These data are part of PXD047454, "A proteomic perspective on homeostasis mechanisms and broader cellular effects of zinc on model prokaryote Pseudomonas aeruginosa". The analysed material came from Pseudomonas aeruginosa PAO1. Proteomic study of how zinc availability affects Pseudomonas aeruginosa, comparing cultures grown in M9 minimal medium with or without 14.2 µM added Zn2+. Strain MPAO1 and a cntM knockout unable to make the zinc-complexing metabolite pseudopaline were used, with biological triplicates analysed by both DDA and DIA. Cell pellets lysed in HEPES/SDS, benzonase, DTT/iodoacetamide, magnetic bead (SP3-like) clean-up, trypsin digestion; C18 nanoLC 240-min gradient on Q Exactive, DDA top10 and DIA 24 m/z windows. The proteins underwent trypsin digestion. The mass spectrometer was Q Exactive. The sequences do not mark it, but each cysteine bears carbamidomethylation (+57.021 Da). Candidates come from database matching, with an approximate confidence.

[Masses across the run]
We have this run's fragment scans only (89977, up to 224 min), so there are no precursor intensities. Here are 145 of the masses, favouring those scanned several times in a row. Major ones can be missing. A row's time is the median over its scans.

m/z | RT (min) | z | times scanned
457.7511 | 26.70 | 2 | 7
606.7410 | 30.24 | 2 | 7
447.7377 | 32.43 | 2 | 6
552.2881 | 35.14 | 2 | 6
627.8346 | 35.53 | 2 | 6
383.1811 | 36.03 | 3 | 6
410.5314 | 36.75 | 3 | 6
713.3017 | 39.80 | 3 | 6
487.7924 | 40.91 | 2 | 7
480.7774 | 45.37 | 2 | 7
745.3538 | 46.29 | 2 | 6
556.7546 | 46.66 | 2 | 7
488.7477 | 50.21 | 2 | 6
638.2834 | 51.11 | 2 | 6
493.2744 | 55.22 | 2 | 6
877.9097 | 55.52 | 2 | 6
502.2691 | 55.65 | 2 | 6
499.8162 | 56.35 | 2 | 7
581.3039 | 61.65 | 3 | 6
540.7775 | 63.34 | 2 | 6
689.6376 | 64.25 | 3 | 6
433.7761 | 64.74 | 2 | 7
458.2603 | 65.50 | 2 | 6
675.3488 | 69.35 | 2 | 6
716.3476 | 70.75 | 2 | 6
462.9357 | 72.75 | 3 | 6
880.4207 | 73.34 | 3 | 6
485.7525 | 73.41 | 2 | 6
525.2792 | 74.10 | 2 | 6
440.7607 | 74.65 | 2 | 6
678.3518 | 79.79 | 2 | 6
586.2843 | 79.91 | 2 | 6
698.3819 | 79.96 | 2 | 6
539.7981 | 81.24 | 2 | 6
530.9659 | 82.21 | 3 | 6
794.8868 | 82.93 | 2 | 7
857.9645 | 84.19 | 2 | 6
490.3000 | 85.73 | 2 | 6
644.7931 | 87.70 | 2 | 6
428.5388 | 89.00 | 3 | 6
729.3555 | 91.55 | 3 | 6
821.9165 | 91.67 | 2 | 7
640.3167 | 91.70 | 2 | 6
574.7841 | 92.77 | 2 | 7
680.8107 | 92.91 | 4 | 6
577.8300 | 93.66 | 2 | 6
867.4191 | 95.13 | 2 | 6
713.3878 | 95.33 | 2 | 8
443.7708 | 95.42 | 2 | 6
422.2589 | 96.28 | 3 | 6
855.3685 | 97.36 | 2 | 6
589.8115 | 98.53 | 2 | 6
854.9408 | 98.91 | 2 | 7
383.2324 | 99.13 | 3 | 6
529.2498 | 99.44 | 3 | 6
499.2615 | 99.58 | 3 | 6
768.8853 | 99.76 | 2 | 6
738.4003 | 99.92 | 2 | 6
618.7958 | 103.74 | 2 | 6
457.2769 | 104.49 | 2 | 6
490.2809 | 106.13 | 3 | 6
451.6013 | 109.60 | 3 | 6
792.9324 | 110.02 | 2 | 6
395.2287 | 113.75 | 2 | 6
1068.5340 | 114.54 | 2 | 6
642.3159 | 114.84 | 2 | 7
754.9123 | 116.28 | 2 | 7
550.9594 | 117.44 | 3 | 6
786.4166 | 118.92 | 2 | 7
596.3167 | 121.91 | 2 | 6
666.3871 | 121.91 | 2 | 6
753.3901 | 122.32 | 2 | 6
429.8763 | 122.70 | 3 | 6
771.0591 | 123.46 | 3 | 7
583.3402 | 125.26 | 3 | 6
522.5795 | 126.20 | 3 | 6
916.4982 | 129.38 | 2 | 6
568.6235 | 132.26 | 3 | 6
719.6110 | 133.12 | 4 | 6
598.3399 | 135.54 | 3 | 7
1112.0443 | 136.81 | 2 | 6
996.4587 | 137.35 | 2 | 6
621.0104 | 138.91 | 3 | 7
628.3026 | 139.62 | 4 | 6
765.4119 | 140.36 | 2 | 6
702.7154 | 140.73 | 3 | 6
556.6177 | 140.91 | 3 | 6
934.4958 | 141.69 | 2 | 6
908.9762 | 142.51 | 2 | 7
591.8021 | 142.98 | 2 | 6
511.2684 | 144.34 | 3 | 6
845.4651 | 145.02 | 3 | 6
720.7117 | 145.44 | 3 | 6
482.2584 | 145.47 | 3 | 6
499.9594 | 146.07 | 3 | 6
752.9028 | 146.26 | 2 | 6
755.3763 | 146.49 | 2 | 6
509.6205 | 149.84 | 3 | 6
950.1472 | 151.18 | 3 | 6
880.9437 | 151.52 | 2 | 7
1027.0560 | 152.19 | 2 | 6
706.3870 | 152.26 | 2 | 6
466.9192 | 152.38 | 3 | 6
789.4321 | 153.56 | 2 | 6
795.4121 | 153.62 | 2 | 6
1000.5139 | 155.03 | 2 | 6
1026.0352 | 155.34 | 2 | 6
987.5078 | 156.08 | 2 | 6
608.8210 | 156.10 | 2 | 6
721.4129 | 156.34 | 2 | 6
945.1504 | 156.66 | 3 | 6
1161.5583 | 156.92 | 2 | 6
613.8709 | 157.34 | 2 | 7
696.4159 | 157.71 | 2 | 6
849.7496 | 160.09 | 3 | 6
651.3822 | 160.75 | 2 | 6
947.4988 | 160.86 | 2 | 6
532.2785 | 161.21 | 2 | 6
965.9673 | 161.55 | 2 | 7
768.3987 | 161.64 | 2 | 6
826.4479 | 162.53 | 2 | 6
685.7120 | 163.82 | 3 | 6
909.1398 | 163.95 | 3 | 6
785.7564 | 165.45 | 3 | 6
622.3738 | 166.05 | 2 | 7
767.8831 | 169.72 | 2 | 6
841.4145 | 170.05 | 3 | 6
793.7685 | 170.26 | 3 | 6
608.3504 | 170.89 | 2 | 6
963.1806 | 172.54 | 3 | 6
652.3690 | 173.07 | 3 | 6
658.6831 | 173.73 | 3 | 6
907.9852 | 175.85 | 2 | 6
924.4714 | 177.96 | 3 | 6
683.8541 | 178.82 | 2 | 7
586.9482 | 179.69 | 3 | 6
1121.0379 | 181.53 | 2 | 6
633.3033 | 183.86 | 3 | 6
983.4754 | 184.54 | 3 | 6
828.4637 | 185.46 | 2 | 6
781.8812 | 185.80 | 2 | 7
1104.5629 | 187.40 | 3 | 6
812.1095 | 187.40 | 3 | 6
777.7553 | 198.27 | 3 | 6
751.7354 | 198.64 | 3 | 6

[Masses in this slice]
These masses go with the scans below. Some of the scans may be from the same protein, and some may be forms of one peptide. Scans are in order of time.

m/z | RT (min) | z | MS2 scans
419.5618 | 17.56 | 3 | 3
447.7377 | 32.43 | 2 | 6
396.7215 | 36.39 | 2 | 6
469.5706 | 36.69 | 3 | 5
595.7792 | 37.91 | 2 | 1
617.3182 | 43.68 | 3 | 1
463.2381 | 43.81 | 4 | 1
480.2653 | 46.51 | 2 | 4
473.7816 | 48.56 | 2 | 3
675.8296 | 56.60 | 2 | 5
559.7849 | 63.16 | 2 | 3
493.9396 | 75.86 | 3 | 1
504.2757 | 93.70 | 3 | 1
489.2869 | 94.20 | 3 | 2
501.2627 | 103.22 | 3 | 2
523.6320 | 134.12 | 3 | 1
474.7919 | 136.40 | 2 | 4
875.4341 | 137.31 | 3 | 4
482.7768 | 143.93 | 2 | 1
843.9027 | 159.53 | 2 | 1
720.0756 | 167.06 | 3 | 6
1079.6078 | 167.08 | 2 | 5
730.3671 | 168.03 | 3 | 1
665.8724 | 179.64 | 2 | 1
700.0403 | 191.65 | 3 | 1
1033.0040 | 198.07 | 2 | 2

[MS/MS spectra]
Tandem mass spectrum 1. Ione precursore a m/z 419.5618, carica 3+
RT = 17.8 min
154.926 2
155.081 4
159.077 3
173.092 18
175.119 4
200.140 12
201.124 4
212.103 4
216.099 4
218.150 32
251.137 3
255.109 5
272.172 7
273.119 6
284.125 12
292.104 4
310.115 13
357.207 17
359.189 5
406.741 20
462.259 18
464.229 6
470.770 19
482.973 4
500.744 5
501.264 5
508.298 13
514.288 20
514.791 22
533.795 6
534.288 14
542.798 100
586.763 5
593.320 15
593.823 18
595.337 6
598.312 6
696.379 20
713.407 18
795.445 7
Interpretation: ATGSQVTSPRPR
Posterior probability: 99%
Peak labels:
155.081	b2-H2O
159.077	internal TG
173.092	b2
175.119	y1
201.124	internal VT
212.103	b3-H2O
216.099	internal SQ
255.109	internal GSQ-H2O
272.172	y2
273.119	internal GSQ
357.207	y6++
406.741	y7++
462.259	y8-NH3++
470.770	y8++
508.298	y4-NH3
514.288	y9++
514.791	y9++ iso1
533.795	y10-H2O++
534.288	y10-NH3++
542.798	y10++
593.320	y11++
593.823	y11++ iso1
595.337	y5-NH3
696.379	y6-NH3
713.407	y6
795.445	y7-NH3

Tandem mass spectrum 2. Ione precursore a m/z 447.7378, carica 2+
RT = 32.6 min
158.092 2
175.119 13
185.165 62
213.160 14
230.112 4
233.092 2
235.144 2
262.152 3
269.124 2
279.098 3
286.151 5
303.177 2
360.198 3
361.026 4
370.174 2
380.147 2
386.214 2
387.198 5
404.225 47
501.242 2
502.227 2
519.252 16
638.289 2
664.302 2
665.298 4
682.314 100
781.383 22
Interpretation: IVYDTQR
Posterior probability: 98%
Peak labels:
158.092	y1-NH3
175.119	y1
185.165	a2
213.160	b2
230.112	internal TQ
279.098	internal YD
286.151	y2-NH3
303.177	y2
380.147	internal YDT
386.214	y3-H2O
387.198	y3-NH3
404.225	y3
501.242	y4-H2O
502.227	y4-NH3
519.252	y4
664.302	y5-H2O
682.314	y5
781.383	y6

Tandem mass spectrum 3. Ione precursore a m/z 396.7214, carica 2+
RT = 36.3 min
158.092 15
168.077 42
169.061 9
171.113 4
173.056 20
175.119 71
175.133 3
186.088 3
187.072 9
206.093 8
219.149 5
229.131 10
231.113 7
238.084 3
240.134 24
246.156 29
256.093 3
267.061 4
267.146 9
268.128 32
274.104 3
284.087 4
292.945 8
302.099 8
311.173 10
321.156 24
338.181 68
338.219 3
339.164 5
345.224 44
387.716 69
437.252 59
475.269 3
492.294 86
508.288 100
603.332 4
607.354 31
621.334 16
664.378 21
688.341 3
Interpretation: QGVAVYR
Posterior probability: 99%
Peak labels:
158.092	a2
168.077	b2-H2O
169.061	b2-NH3
171.113	internal VA
175.119	y1
186.088	b2
267.146	b3-H2O
268.128	b3-NH3
321.156	y2-NH3
338.181	y2
339.164	b4-NH3
387.716	p-H2O++
437.252	y3
508.288	y4
607.354	y5
664.378	y6

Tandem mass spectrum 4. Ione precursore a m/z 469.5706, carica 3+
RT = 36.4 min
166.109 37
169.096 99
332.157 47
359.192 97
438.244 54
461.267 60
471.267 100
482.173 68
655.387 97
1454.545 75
Interpretation: PAYYEQKPAPDK
Posterior probability: 80%
Other candidates: other, probability 20%
Peak labels:
169.096	b2
332.157	b3
359.192	y3
655.387	y6

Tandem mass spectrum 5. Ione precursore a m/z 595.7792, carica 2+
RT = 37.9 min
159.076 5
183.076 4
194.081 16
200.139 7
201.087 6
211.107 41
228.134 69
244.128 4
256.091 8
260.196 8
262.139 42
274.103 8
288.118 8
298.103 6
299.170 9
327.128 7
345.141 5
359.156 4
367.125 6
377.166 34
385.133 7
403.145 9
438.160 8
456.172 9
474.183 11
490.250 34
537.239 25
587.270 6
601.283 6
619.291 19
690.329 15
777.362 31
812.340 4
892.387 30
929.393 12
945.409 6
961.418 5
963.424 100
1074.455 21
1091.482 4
Interpretation: VQADSAELDDK
Posterior probability: 99%
Peak labels:
159.076	internal SA
183.076	internal AE-H2O
200.139	a2
201.087	internal AE
211.107	b2-NH3
228.134	b2
244.128	y2-H2O
256.091	internal ADS-H2O
262.139	y2
274.103	internal ADS
288.118	internal SAE
299.170	b3
345.141	internal ADSA
359.156	y3-H2O
377.166	y3
403.145	internal DSAE
490.250	y4
537.239	y10-H2O++
587.270	p-NH3++
601.283	y5-H2O
619.291	y5
690.329	y6
777.362	y7
892.387	y8
945.409	y9-H2O
963.424	y9
1074.455	y10-NH3
1091.482	y10

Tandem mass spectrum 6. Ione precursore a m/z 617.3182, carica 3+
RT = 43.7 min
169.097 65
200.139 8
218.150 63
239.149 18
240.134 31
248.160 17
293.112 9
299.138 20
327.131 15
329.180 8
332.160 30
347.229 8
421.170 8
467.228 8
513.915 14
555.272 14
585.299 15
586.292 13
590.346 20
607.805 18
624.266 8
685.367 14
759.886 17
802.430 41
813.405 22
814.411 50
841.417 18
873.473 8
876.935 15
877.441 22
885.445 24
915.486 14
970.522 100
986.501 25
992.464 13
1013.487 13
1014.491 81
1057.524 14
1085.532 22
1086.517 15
Interpretation: PAYYEQKPAPDKDVTK
Posterior probability: 99%
Peak labels:
169.097	b2
248.160	y2
332.160	b3
347.229	y3
421.170	internal YEQ
590.346	y5
624.266	b5
759.886	y13++
802.430	y7
841.417	y14++
873.473	y8
876.935	y15++
877.441	y15++ iso1
970.522	y9

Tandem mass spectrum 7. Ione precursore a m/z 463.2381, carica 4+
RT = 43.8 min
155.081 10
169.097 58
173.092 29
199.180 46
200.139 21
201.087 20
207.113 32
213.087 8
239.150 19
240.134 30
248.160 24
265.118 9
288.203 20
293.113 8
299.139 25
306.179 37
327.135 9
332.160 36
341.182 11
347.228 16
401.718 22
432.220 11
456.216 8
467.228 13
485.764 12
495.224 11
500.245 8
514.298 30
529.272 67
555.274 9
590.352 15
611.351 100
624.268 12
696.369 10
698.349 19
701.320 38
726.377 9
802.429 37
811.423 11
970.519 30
The same neutral mass as scan 6, at another charge and at about the same time. Shared peaks include scan 6's b2, b3, b5, y2, y3, y5, y7 and y9.
Interpretation: PAYYEQKPAPDKDVTK
Posterior probability: 99%
Peak labels:
169.097	b2
248.160	y2
332.160	b3
341.182	internal PDK
347.228	y3
401.718	y7++
467.228	a4
485.764	y9++
495.224	b4
555.274	internal PDKDV
590.352	y5
624.268	b5
802.429	y7
970.519	y9

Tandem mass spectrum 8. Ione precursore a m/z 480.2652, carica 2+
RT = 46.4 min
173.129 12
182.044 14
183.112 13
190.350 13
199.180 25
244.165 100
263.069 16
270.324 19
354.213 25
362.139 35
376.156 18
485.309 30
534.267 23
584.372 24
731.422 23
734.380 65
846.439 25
Interpretation: IDM[Oxidation]VIQPK
Posterior probability: 99%
Peak labels:
244.165	y2
263.069	internal DM[Oxidation]
354.213	y3-H2O
362.139	internal DM[Oxidation]V
376.156	b3
485.309	y4
584.372	y5
731.422	y6
846.439	y7

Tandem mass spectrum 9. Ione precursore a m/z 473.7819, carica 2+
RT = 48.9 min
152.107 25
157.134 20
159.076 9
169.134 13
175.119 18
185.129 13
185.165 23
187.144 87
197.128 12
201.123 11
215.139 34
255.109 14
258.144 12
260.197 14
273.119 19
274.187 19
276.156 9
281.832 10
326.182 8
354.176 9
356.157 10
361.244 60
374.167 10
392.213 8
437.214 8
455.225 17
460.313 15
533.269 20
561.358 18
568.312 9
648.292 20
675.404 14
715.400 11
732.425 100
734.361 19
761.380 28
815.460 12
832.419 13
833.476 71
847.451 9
Interpretation: LTGNTVTLK
Posterior probability: 99%
Peak labels:
159.076	internal TG
187.144	a2
197.128	b2-H2O
201.123	internal TV
215.139	b2
255.109	internal TGN-H2O
260.197	y2
273.119	internal TGN
361.244	y3
374.167	internal TGNT
460.313	y4
561.358	y5
568.312	b6-H2O
675.404	y6
715.400	y7-NH3
732.425	y7
815.460	y8-H2O
833.476	y8
Probable co-eluting peptide: LALDEQTR, 2+, precursor 473.25. Ions: y1 175.119, b2 185.129, y4 533.269, y5 648.292, y6 761.380, y7 832.419

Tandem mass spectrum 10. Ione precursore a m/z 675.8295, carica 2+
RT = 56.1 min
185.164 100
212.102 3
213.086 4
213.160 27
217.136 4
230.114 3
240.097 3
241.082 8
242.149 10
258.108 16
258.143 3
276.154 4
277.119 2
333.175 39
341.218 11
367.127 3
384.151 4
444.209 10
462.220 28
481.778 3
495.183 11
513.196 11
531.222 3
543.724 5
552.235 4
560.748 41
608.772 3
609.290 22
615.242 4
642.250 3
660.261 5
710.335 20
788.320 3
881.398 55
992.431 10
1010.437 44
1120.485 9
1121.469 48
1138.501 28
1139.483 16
Interpretation: VIQEGNTFEGEK
Posterior probability: 99%
Peak labels:
185.164	a2
213.160	b2
230.114	internal QE-CO
240.097	internal QE-H2O
242.149	internal IQ
258.108	internal QE
258.143	y2-H2O
276.154	y2
277.119	internal FE
333.175	y3
341.218	b3
444.209	y4-H2O
462.220	y4
560.748	y10-H2O++
609.290	y5
710.335	y6
881.398	y8
992.431	y9-H2O
1010.437	y9
1120.485	y10-H2O
1121.469	y10-NH3
1138.501	y10

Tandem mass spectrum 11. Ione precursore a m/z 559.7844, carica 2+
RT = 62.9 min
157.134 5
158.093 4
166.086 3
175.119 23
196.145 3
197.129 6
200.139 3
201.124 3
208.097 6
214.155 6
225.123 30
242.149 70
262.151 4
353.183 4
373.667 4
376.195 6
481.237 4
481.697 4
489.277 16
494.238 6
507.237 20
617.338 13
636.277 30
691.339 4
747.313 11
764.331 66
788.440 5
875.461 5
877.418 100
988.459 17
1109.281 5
Interpretation: LQIQENMSR
Posterior probability: 99%
Peak labels:
158.093	y1-NH3
175.119	y1
214.155	a2
225.123	b2-NH3
242.149	b2
262.151	y2
373.667	y6-H2O++
494.238	y8-H2O++
507.237	y4
636.277	y5
747.313	y6-NH3
764.331	y6
877.418	y7
988.459	y8-NH3

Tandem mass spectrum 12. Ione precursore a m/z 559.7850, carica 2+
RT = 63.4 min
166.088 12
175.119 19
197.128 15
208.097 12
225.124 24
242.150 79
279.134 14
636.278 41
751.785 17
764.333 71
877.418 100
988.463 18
Same precursor as scan 11. Recurring here: that scan's b2, y1, y5, y6 and y7.
Interpretation: LQIQENMSR
Posterior probability: 99%
Peak labels:
175.119	y1
225.124	b2-NH3
242.150	b2
636.278	y5
764.333	y6
877.418	y7
988.463	y8-NH3

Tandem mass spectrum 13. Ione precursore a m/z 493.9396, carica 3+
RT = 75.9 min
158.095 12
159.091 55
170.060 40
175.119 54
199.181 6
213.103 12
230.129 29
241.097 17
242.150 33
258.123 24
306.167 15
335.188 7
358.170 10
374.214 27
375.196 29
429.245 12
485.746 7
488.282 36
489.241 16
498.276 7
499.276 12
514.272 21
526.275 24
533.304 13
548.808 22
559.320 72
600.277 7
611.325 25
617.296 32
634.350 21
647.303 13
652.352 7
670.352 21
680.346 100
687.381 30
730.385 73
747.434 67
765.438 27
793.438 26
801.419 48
Interpretation: RPQGSPGLQALAER
Posterior probability: 99%
Peak labels:
158.095	y1-NH3
175.119	y1
335.188	y6-H2O++
358.170	y3-NH3
375.196	y3
429.245	y8++
488.282	y4
498.276	a5
526.275	b5
559.320	y5
652.352	a7
670.352	y6-NH3
680.346	b7
687.381	y6
765.438	a8
793.438	b8

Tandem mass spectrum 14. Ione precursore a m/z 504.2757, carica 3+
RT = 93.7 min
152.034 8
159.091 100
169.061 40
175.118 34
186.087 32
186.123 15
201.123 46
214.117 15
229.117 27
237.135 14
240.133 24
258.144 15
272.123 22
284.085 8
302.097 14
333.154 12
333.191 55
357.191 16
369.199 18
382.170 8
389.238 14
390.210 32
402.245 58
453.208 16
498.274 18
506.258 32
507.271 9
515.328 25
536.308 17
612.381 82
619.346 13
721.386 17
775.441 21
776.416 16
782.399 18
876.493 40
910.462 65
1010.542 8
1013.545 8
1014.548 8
Interpretation: GQNVVHTYPLGIGR
Posterior probability: 99%
Peak labels:
169.061	b2-NH3
175.118	y1
186.087	b2
382.170	b4-NH3
402.245	y4
515.328	y5
612.381	y6
775.441	y7
876.493	y8
1013.545	y9
1014.548	y9 iso1
Probable co-eluting peptide: VEGDVVGAYLHGHR, 3+, precursor 503.59. Ions: b2 229.117, y3 369.199, y4 506.258, y6 782.399, y8 910.462

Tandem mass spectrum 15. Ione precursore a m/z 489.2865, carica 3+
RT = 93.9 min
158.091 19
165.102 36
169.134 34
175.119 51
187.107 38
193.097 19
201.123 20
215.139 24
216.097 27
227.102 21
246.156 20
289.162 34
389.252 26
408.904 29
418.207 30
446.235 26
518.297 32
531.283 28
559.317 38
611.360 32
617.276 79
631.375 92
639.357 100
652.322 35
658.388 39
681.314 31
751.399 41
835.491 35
Interpretation: GVRPASAPVLETLR
Posterior probability: 90%
Peak labels:
158.091	y1-NH3
175.119	y1
389.252	y3
518.297	y4
611.360	a7
631.375	y5
639.357	b7
835.491	b9

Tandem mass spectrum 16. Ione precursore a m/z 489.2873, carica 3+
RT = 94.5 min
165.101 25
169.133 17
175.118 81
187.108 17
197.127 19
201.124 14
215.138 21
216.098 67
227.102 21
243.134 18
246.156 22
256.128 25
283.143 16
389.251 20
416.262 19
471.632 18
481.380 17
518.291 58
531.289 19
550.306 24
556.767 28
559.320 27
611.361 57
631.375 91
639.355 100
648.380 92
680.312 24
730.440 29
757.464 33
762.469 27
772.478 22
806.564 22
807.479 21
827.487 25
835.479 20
The same precursor as scan 15. Recurring here: that scan's b7, b9, y1, y3, y4 and y5.
Interpretation: GVRPASAPVLETLR
Posterior probability: 90%
Peak labels:
175.118	y1
256.128	internal PAS
389.251	y3
518.291	y4
550.306	b6-H2O
611.361	a7
631.375	y5
639.355	b7
730.440	y6
807.479	a9
827.487	y7
835.479	b9

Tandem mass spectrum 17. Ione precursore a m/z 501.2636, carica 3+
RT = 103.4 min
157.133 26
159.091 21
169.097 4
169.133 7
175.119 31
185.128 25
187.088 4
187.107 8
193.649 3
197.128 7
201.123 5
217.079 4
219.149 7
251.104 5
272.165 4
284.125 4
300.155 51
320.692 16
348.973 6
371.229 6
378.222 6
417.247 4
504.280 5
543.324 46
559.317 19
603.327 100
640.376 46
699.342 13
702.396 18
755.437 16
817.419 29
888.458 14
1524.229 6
Interpretation: TKDPAWYPPASIR
Posterior probability: 90%
Peak labels:
159.091	W immonium
175.119	y1
272.165	y5++
284.125	internal DPA
320.692	y6++
543.324	y5
640.376	y6
699.342	b6

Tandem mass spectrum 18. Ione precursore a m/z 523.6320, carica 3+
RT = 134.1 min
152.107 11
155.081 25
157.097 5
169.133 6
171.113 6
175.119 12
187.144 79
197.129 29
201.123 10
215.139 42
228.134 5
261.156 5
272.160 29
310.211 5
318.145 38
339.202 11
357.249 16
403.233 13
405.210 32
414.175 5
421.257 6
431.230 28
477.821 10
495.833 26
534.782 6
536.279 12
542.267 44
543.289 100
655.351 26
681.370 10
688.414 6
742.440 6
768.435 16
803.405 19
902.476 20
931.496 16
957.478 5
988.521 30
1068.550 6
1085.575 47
Interpretation: LTLGVPGYLIHGSNK
Posterior probability: 99%
Peak labels:
155.081	internal PG
157.097	internal GV
171.113	internal LG
187.144	a2
197.129	b2-H2O
215.139	b2
261.156	y2
272.160	internal TLG
310.211	b3-H2O
318.145	internal PGY
405.210	y4
421.257	internal LIHG
431.230	internal PGYL
534.782	y10-NH3++
542.267	y5
543.289	y10++
655.351	y6
681.370	internal PGYLIH
768.435	y7
931.496	y8
988.521	y9
1068.550	y10-NH3
1085.575	y10

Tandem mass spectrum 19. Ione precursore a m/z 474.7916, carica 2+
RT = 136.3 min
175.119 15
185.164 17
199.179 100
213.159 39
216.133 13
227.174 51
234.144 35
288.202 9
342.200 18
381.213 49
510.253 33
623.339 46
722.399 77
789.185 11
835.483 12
Interpretation: LLVLEFSK
Posterior probability: 90%
Peak labels:
185.164	internal LV-CO
199.179	a2
213.159	internal LV
216.133	y2-H2O
227.174	b2
234.144	y2
342.200	internal VLE
381.213	y3
510.253	y4
623.339	y5
722.399	y6
835.483	y7

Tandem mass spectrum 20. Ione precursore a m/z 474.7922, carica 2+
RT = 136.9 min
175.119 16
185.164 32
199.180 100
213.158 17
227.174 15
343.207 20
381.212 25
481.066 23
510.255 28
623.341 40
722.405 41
The same precursor as scan 19. The peaks in common include scan 19's b2, y3, y4, y5 and y6.
Interpretation: LLVLEFSK
Posterior probability: 90%
Peak labels:
185.164	internal LV-CO
199.180	a2
213.158	internal LV
227.174	b2
381.212	y3
510.255	y4
623.341	y5
722.405	y6

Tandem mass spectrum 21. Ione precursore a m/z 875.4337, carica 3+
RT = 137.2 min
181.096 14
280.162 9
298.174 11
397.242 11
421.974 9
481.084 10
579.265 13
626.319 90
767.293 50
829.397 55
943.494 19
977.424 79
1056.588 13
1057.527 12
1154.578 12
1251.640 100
Interpretation: AEHAADGDPLPTVVPPGPDNPLGPYK
Posterior probability: 60%
Other candidates: other, probability 40%
Peak labels:
280.162	internal PTV-H2O
298.174	internal PTV
397.242	internal PTVV
579.265	b12-H2O++
626.319	y12++
767.293	b8
977.424	b10
1057.527	y10
1154.578	y11
1251.640	y12

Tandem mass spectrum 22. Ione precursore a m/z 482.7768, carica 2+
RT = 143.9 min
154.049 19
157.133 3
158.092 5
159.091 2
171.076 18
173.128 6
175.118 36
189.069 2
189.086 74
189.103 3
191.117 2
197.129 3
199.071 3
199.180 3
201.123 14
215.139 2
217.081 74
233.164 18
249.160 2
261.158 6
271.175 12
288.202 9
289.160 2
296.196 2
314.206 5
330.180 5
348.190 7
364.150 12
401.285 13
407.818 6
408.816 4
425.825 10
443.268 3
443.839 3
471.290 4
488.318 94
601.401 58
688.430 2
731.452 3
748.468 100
Interpretation: SEFLSLIR
Posterior probability: 99%
Peak labels:
158.092	y1-NH3
173.128	internal LS-CO
175.118	y1
189.086	a2
199.071	b2-H2O
201.123	internal LS
217.081	b2
233.164	internal FL-CO
261.158	internal FL
271.175	y2-NH3
288.202	y2
296.196	internal LSL-H2O
314.206	internal LSL
330.180	internal FLS-H2O
348.190	internal FLS
364.150	b3
401.285	y3
471.290	y4-NH3
488.318	y4
601.401	y5
748.468	y6

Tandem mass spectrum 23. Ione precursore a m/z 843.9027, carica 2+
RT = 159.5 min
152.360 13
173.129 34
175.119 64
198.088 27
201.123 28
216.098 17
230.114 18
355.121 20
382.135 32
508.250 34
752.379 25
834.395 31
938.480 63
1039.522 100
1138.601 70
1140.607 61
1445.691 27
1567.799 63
Interpretation: QNSSMVTSVMLGEFR isolated at M+1
Posterior probability: 90%
Peak labels:
173.129	internal VT-CO
175.119	y1
201.123	internal VT
508.250	y4
752.379	y6
834.395	p-H2O++
938.480	y8
1039.522	y9
1138.601	y10

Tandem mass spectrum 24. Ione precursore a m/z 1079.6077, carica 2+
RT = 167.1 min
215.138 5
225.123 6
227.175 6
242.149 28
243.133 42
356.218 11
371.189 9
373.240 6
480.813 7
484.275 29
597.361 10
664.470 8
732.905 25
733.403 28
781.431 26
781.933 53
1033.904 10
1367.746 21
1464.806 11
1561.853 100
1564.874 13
Interpretation: LELQLPPPGEDVVGQVQVIK
Posterior probability: 90%
Peak labels:
215.138	a2
225.123	b2-H2O
242.149	internal LQ
243.133	b2
356.218	b3
371.189	internal ELQ
484.275	b4
597.361	b5
732.905	y14++
733.403	y14++ iso1
781.431	y15++
1367.746	y13
1464.806	y14
1561.853	y15

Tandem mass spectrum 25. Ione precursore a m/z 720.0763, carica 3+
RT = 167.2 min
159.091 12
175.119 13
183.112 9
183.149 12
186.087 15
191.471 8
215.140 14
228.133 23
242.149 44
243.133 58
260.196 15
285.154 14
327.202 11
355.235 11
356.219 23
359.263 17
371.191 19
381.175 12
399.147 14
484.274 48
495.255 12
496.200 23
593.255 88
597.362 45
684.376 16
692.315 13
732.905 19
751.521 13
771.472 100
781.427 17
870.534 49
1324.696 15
The same neutral mass as scan 24, at another charge and at about the same time. Shared peaks include that scan's b2, b3, b4, b5, y14++ and y15++.
Interpretation: LELQLPPPGEDVVGQVQVIK
Posterior probability: 99%
Peak labels:
186.087	internal GQ
215.140	a2
228.133	internal QV
242.149	internal LQ
243.133	b2
260.196	y2
285.154	internal VGQ
327.202	internal VQV
355.235	internal LQL
356.219	b3
359.263	y3
371.191	internal ELQ
381.175	internal PPGE
399.147	internal PGED
484.274	b4
496.200	internal PPGED
593.255	internal PPPGED
597.362	b5
684.376	y13++
732.905	y14++
771.472	y7
781.427	y15++
870.534	y8

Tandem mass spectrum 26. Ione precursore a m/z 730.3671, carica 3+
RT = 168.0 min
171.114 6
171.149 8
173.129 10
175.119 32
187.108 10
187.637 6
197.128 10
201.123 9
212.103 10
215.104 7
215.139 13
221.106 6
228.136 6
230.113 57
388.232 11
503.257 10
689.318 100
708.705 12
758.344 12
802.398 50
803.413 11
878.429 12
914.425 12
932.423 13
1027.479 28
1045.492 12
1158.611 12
Interpretation: SLEQHYSSILTQLGEDVNR
Posterior probability: 99%
Peak labels:
171.114	internal LG
173.129	a2
175.119	y1
187.108	internal DV-CO
197.128	internal LT-H2O
201.123	b2
212.103	internal TQ-H2O
215.104	internal DV
215.139	internal LT
230.113	internal TQ
388.232	y3
503.257	y4
689.318	y6
758.344	b6
802.398	y7
932.423	b8
1027.479	b9-H2O
1045.492	b9

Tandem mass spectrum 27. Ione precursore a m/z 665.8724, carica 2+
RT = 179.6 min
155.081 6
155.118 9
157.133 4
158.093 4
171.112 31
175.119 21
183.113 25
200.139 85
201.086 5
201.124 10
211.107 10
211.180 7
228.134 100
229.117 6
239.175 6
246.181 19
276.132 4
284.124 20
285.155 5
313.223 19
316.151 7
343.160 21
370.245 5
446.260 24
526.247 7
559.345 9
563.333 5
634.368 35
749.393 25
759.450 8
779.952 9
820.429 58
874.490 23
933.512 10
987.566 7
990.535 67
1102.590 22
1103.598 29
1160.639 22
Interpretation: GIGLGLADAFLQR
Posterior probability: 90%
Peak labels:
158.093	y1-NH3
171.112	b2
175.119	y1
200.139	a3
228.134	b3
563.333	y4
634.368	y5
749.393	y6
820.429	y7
933.512	y8
990.535	y9
1160.639	y11

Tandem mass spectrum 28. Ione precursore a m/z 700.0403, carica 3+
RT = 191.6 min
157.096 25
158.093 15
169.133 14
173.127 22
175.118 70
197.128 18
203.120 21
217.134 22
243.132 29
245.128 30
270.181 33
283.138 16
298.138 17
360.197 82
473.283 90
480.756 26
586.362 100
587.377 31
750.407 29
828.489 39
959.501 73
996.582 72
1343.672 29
Interpretation: GVLEPFLGECPAELLIANR
Posterior probability: 90%
Peak labels:
157.096	b2
158.093	y1-NH3
175.118	y1
217.134	internal PF-CO
243.132	internal LE
245.128	internal PF
270.181	b3
298.138	internal PAE
360.197	y3
473.283	y4
586.362	y5
828.489	y7
996.582	y9

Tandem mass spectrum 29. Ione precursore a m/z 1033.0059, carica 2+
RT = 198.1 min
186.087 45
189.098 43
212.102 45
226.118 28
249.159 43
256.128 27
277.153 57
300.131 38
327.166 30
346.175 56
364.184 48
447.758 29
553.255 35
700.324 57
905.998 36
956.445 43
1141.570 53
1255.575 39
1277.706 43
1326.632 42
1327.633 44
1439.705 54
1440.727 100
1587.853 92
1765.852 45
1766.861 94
Interpretation: unknown

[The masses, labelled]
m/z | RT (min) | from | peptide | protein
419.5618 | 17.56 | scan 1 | ATGSQVTSPRPR | lptH
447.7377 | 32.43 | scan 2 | IVYDTQR | lptH
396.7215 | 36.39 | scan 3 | QGVAVYR | lptH
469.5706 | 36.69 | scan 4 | PAYYEQKPAPDK (uncertain) | lptH, if the peptide is right
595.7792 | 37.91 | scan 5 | VQADSAELDDK | lptH
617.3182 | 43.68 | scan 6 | PAYYEQKPAPDKDVTK | lptH
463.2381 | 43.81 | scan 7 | PAYYEQKPAPDKDVTK | lptH
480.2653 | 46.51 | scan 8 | IDM[Oxidation]VIQPK | lptH
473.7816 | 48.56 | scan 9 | LTGNTVTLK | lptH
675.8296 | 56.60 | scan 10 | VIQEGNTFEGEK | lptH
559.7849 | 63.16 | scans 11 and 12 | LQIQENMSR | folE2
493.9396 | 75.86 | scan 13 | RPQGSPGLQALAER | Probable dehydrogenase (Q9HWU9)
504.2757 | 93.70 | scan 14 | GQNVVHTYPLGIGR | L,D-TPase catalytic domain-containing protein (Q9HZZ0)
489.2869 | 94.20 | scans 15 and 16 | GVRPASAPVLETLR | aroE
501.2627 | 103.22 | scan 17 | TKDPAWYPPASIR | L,D-TPase catalytic domain-containing protein (Q9HZZ0)
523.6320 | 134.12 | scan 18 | LTLGVPGYLIHGSNK | L,D-TPase catalytic domain-containing protein (Q9HZZ0)
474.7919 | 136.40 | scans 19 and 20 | LLVLEFSK | -
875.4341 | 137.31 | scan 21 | AEHAADGDPLPTVVPPGPDNPLGPYK (uncertain) | L,D-TPase catalytic domain-containing protein (Q9HZZ0), if the peptide is right
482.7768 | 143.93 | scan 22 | SEFLSLIR | folE2
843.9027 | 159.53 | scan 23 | QNSSMVTSVMLGEFR isolated at M+1 | folE2
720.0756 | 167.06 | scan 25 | LELQLPPPGEDVVGQVQVIK | L,D-TPase catalytic domain-containing protein (Q9HZZ0)
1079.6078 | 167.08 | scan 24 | LELQLPPPGEDVVGQVQVIK | L,D-TPase catalytic domain-containing protein (Q9HZZ0)
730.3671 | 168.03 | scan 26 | SLEQHYSSILTQLGEDVNR | folE2
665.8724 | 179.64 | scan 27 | GIGLGLADAFLQR | Probable dehydrogenase (Q9HWU9)
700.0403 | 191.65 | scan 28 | GVLEPFLGECPAELLIANR | aroE
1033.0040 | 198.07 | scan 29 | unknown | -

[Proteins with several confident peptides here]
- Scans 1, 2, 3, 5, 6, 7, 8, 9 and 10: 8 peptides of Lipopolysaccharide export system protein LptH (lptH, Q9HVV7). These scans cover residues 35-52, 64-72, 88-103, 126-144 and 152-171 of its 175 residues. Scan 4 may belong here too.
- Scans 11, 12, 22, 23 and 26: 4 peptides of GTP cyclohydrolase 1 2 (folE2, Q9I351). These scans cover residues 2-20, 111-119, 153-167 and 174-181 of its 181 residues.
- Scans 13 and 27: 2 peptides of Probable dehydrogenase (PA4079, Q9HWU9). These scans cover residues 12-24 and 34-47 of its 229 residues.
- Scans 14, 17, 18, 24 and 25: 4 peptides of L,D-TPase catalytic domain-containing protein (PA2854, Q9HZZ0). These scans cover residues 24-43, 113-126, 142-154 and 181-195 of its 323 residues. Scan 21 may belong here too.
- Scans 15, 16 and 28: 2 peptides of Shikimate dehydrogenase (NADP(+)) (aroE, P43904). These scans cover residues 133-151 and 255-268 of its 274 residues.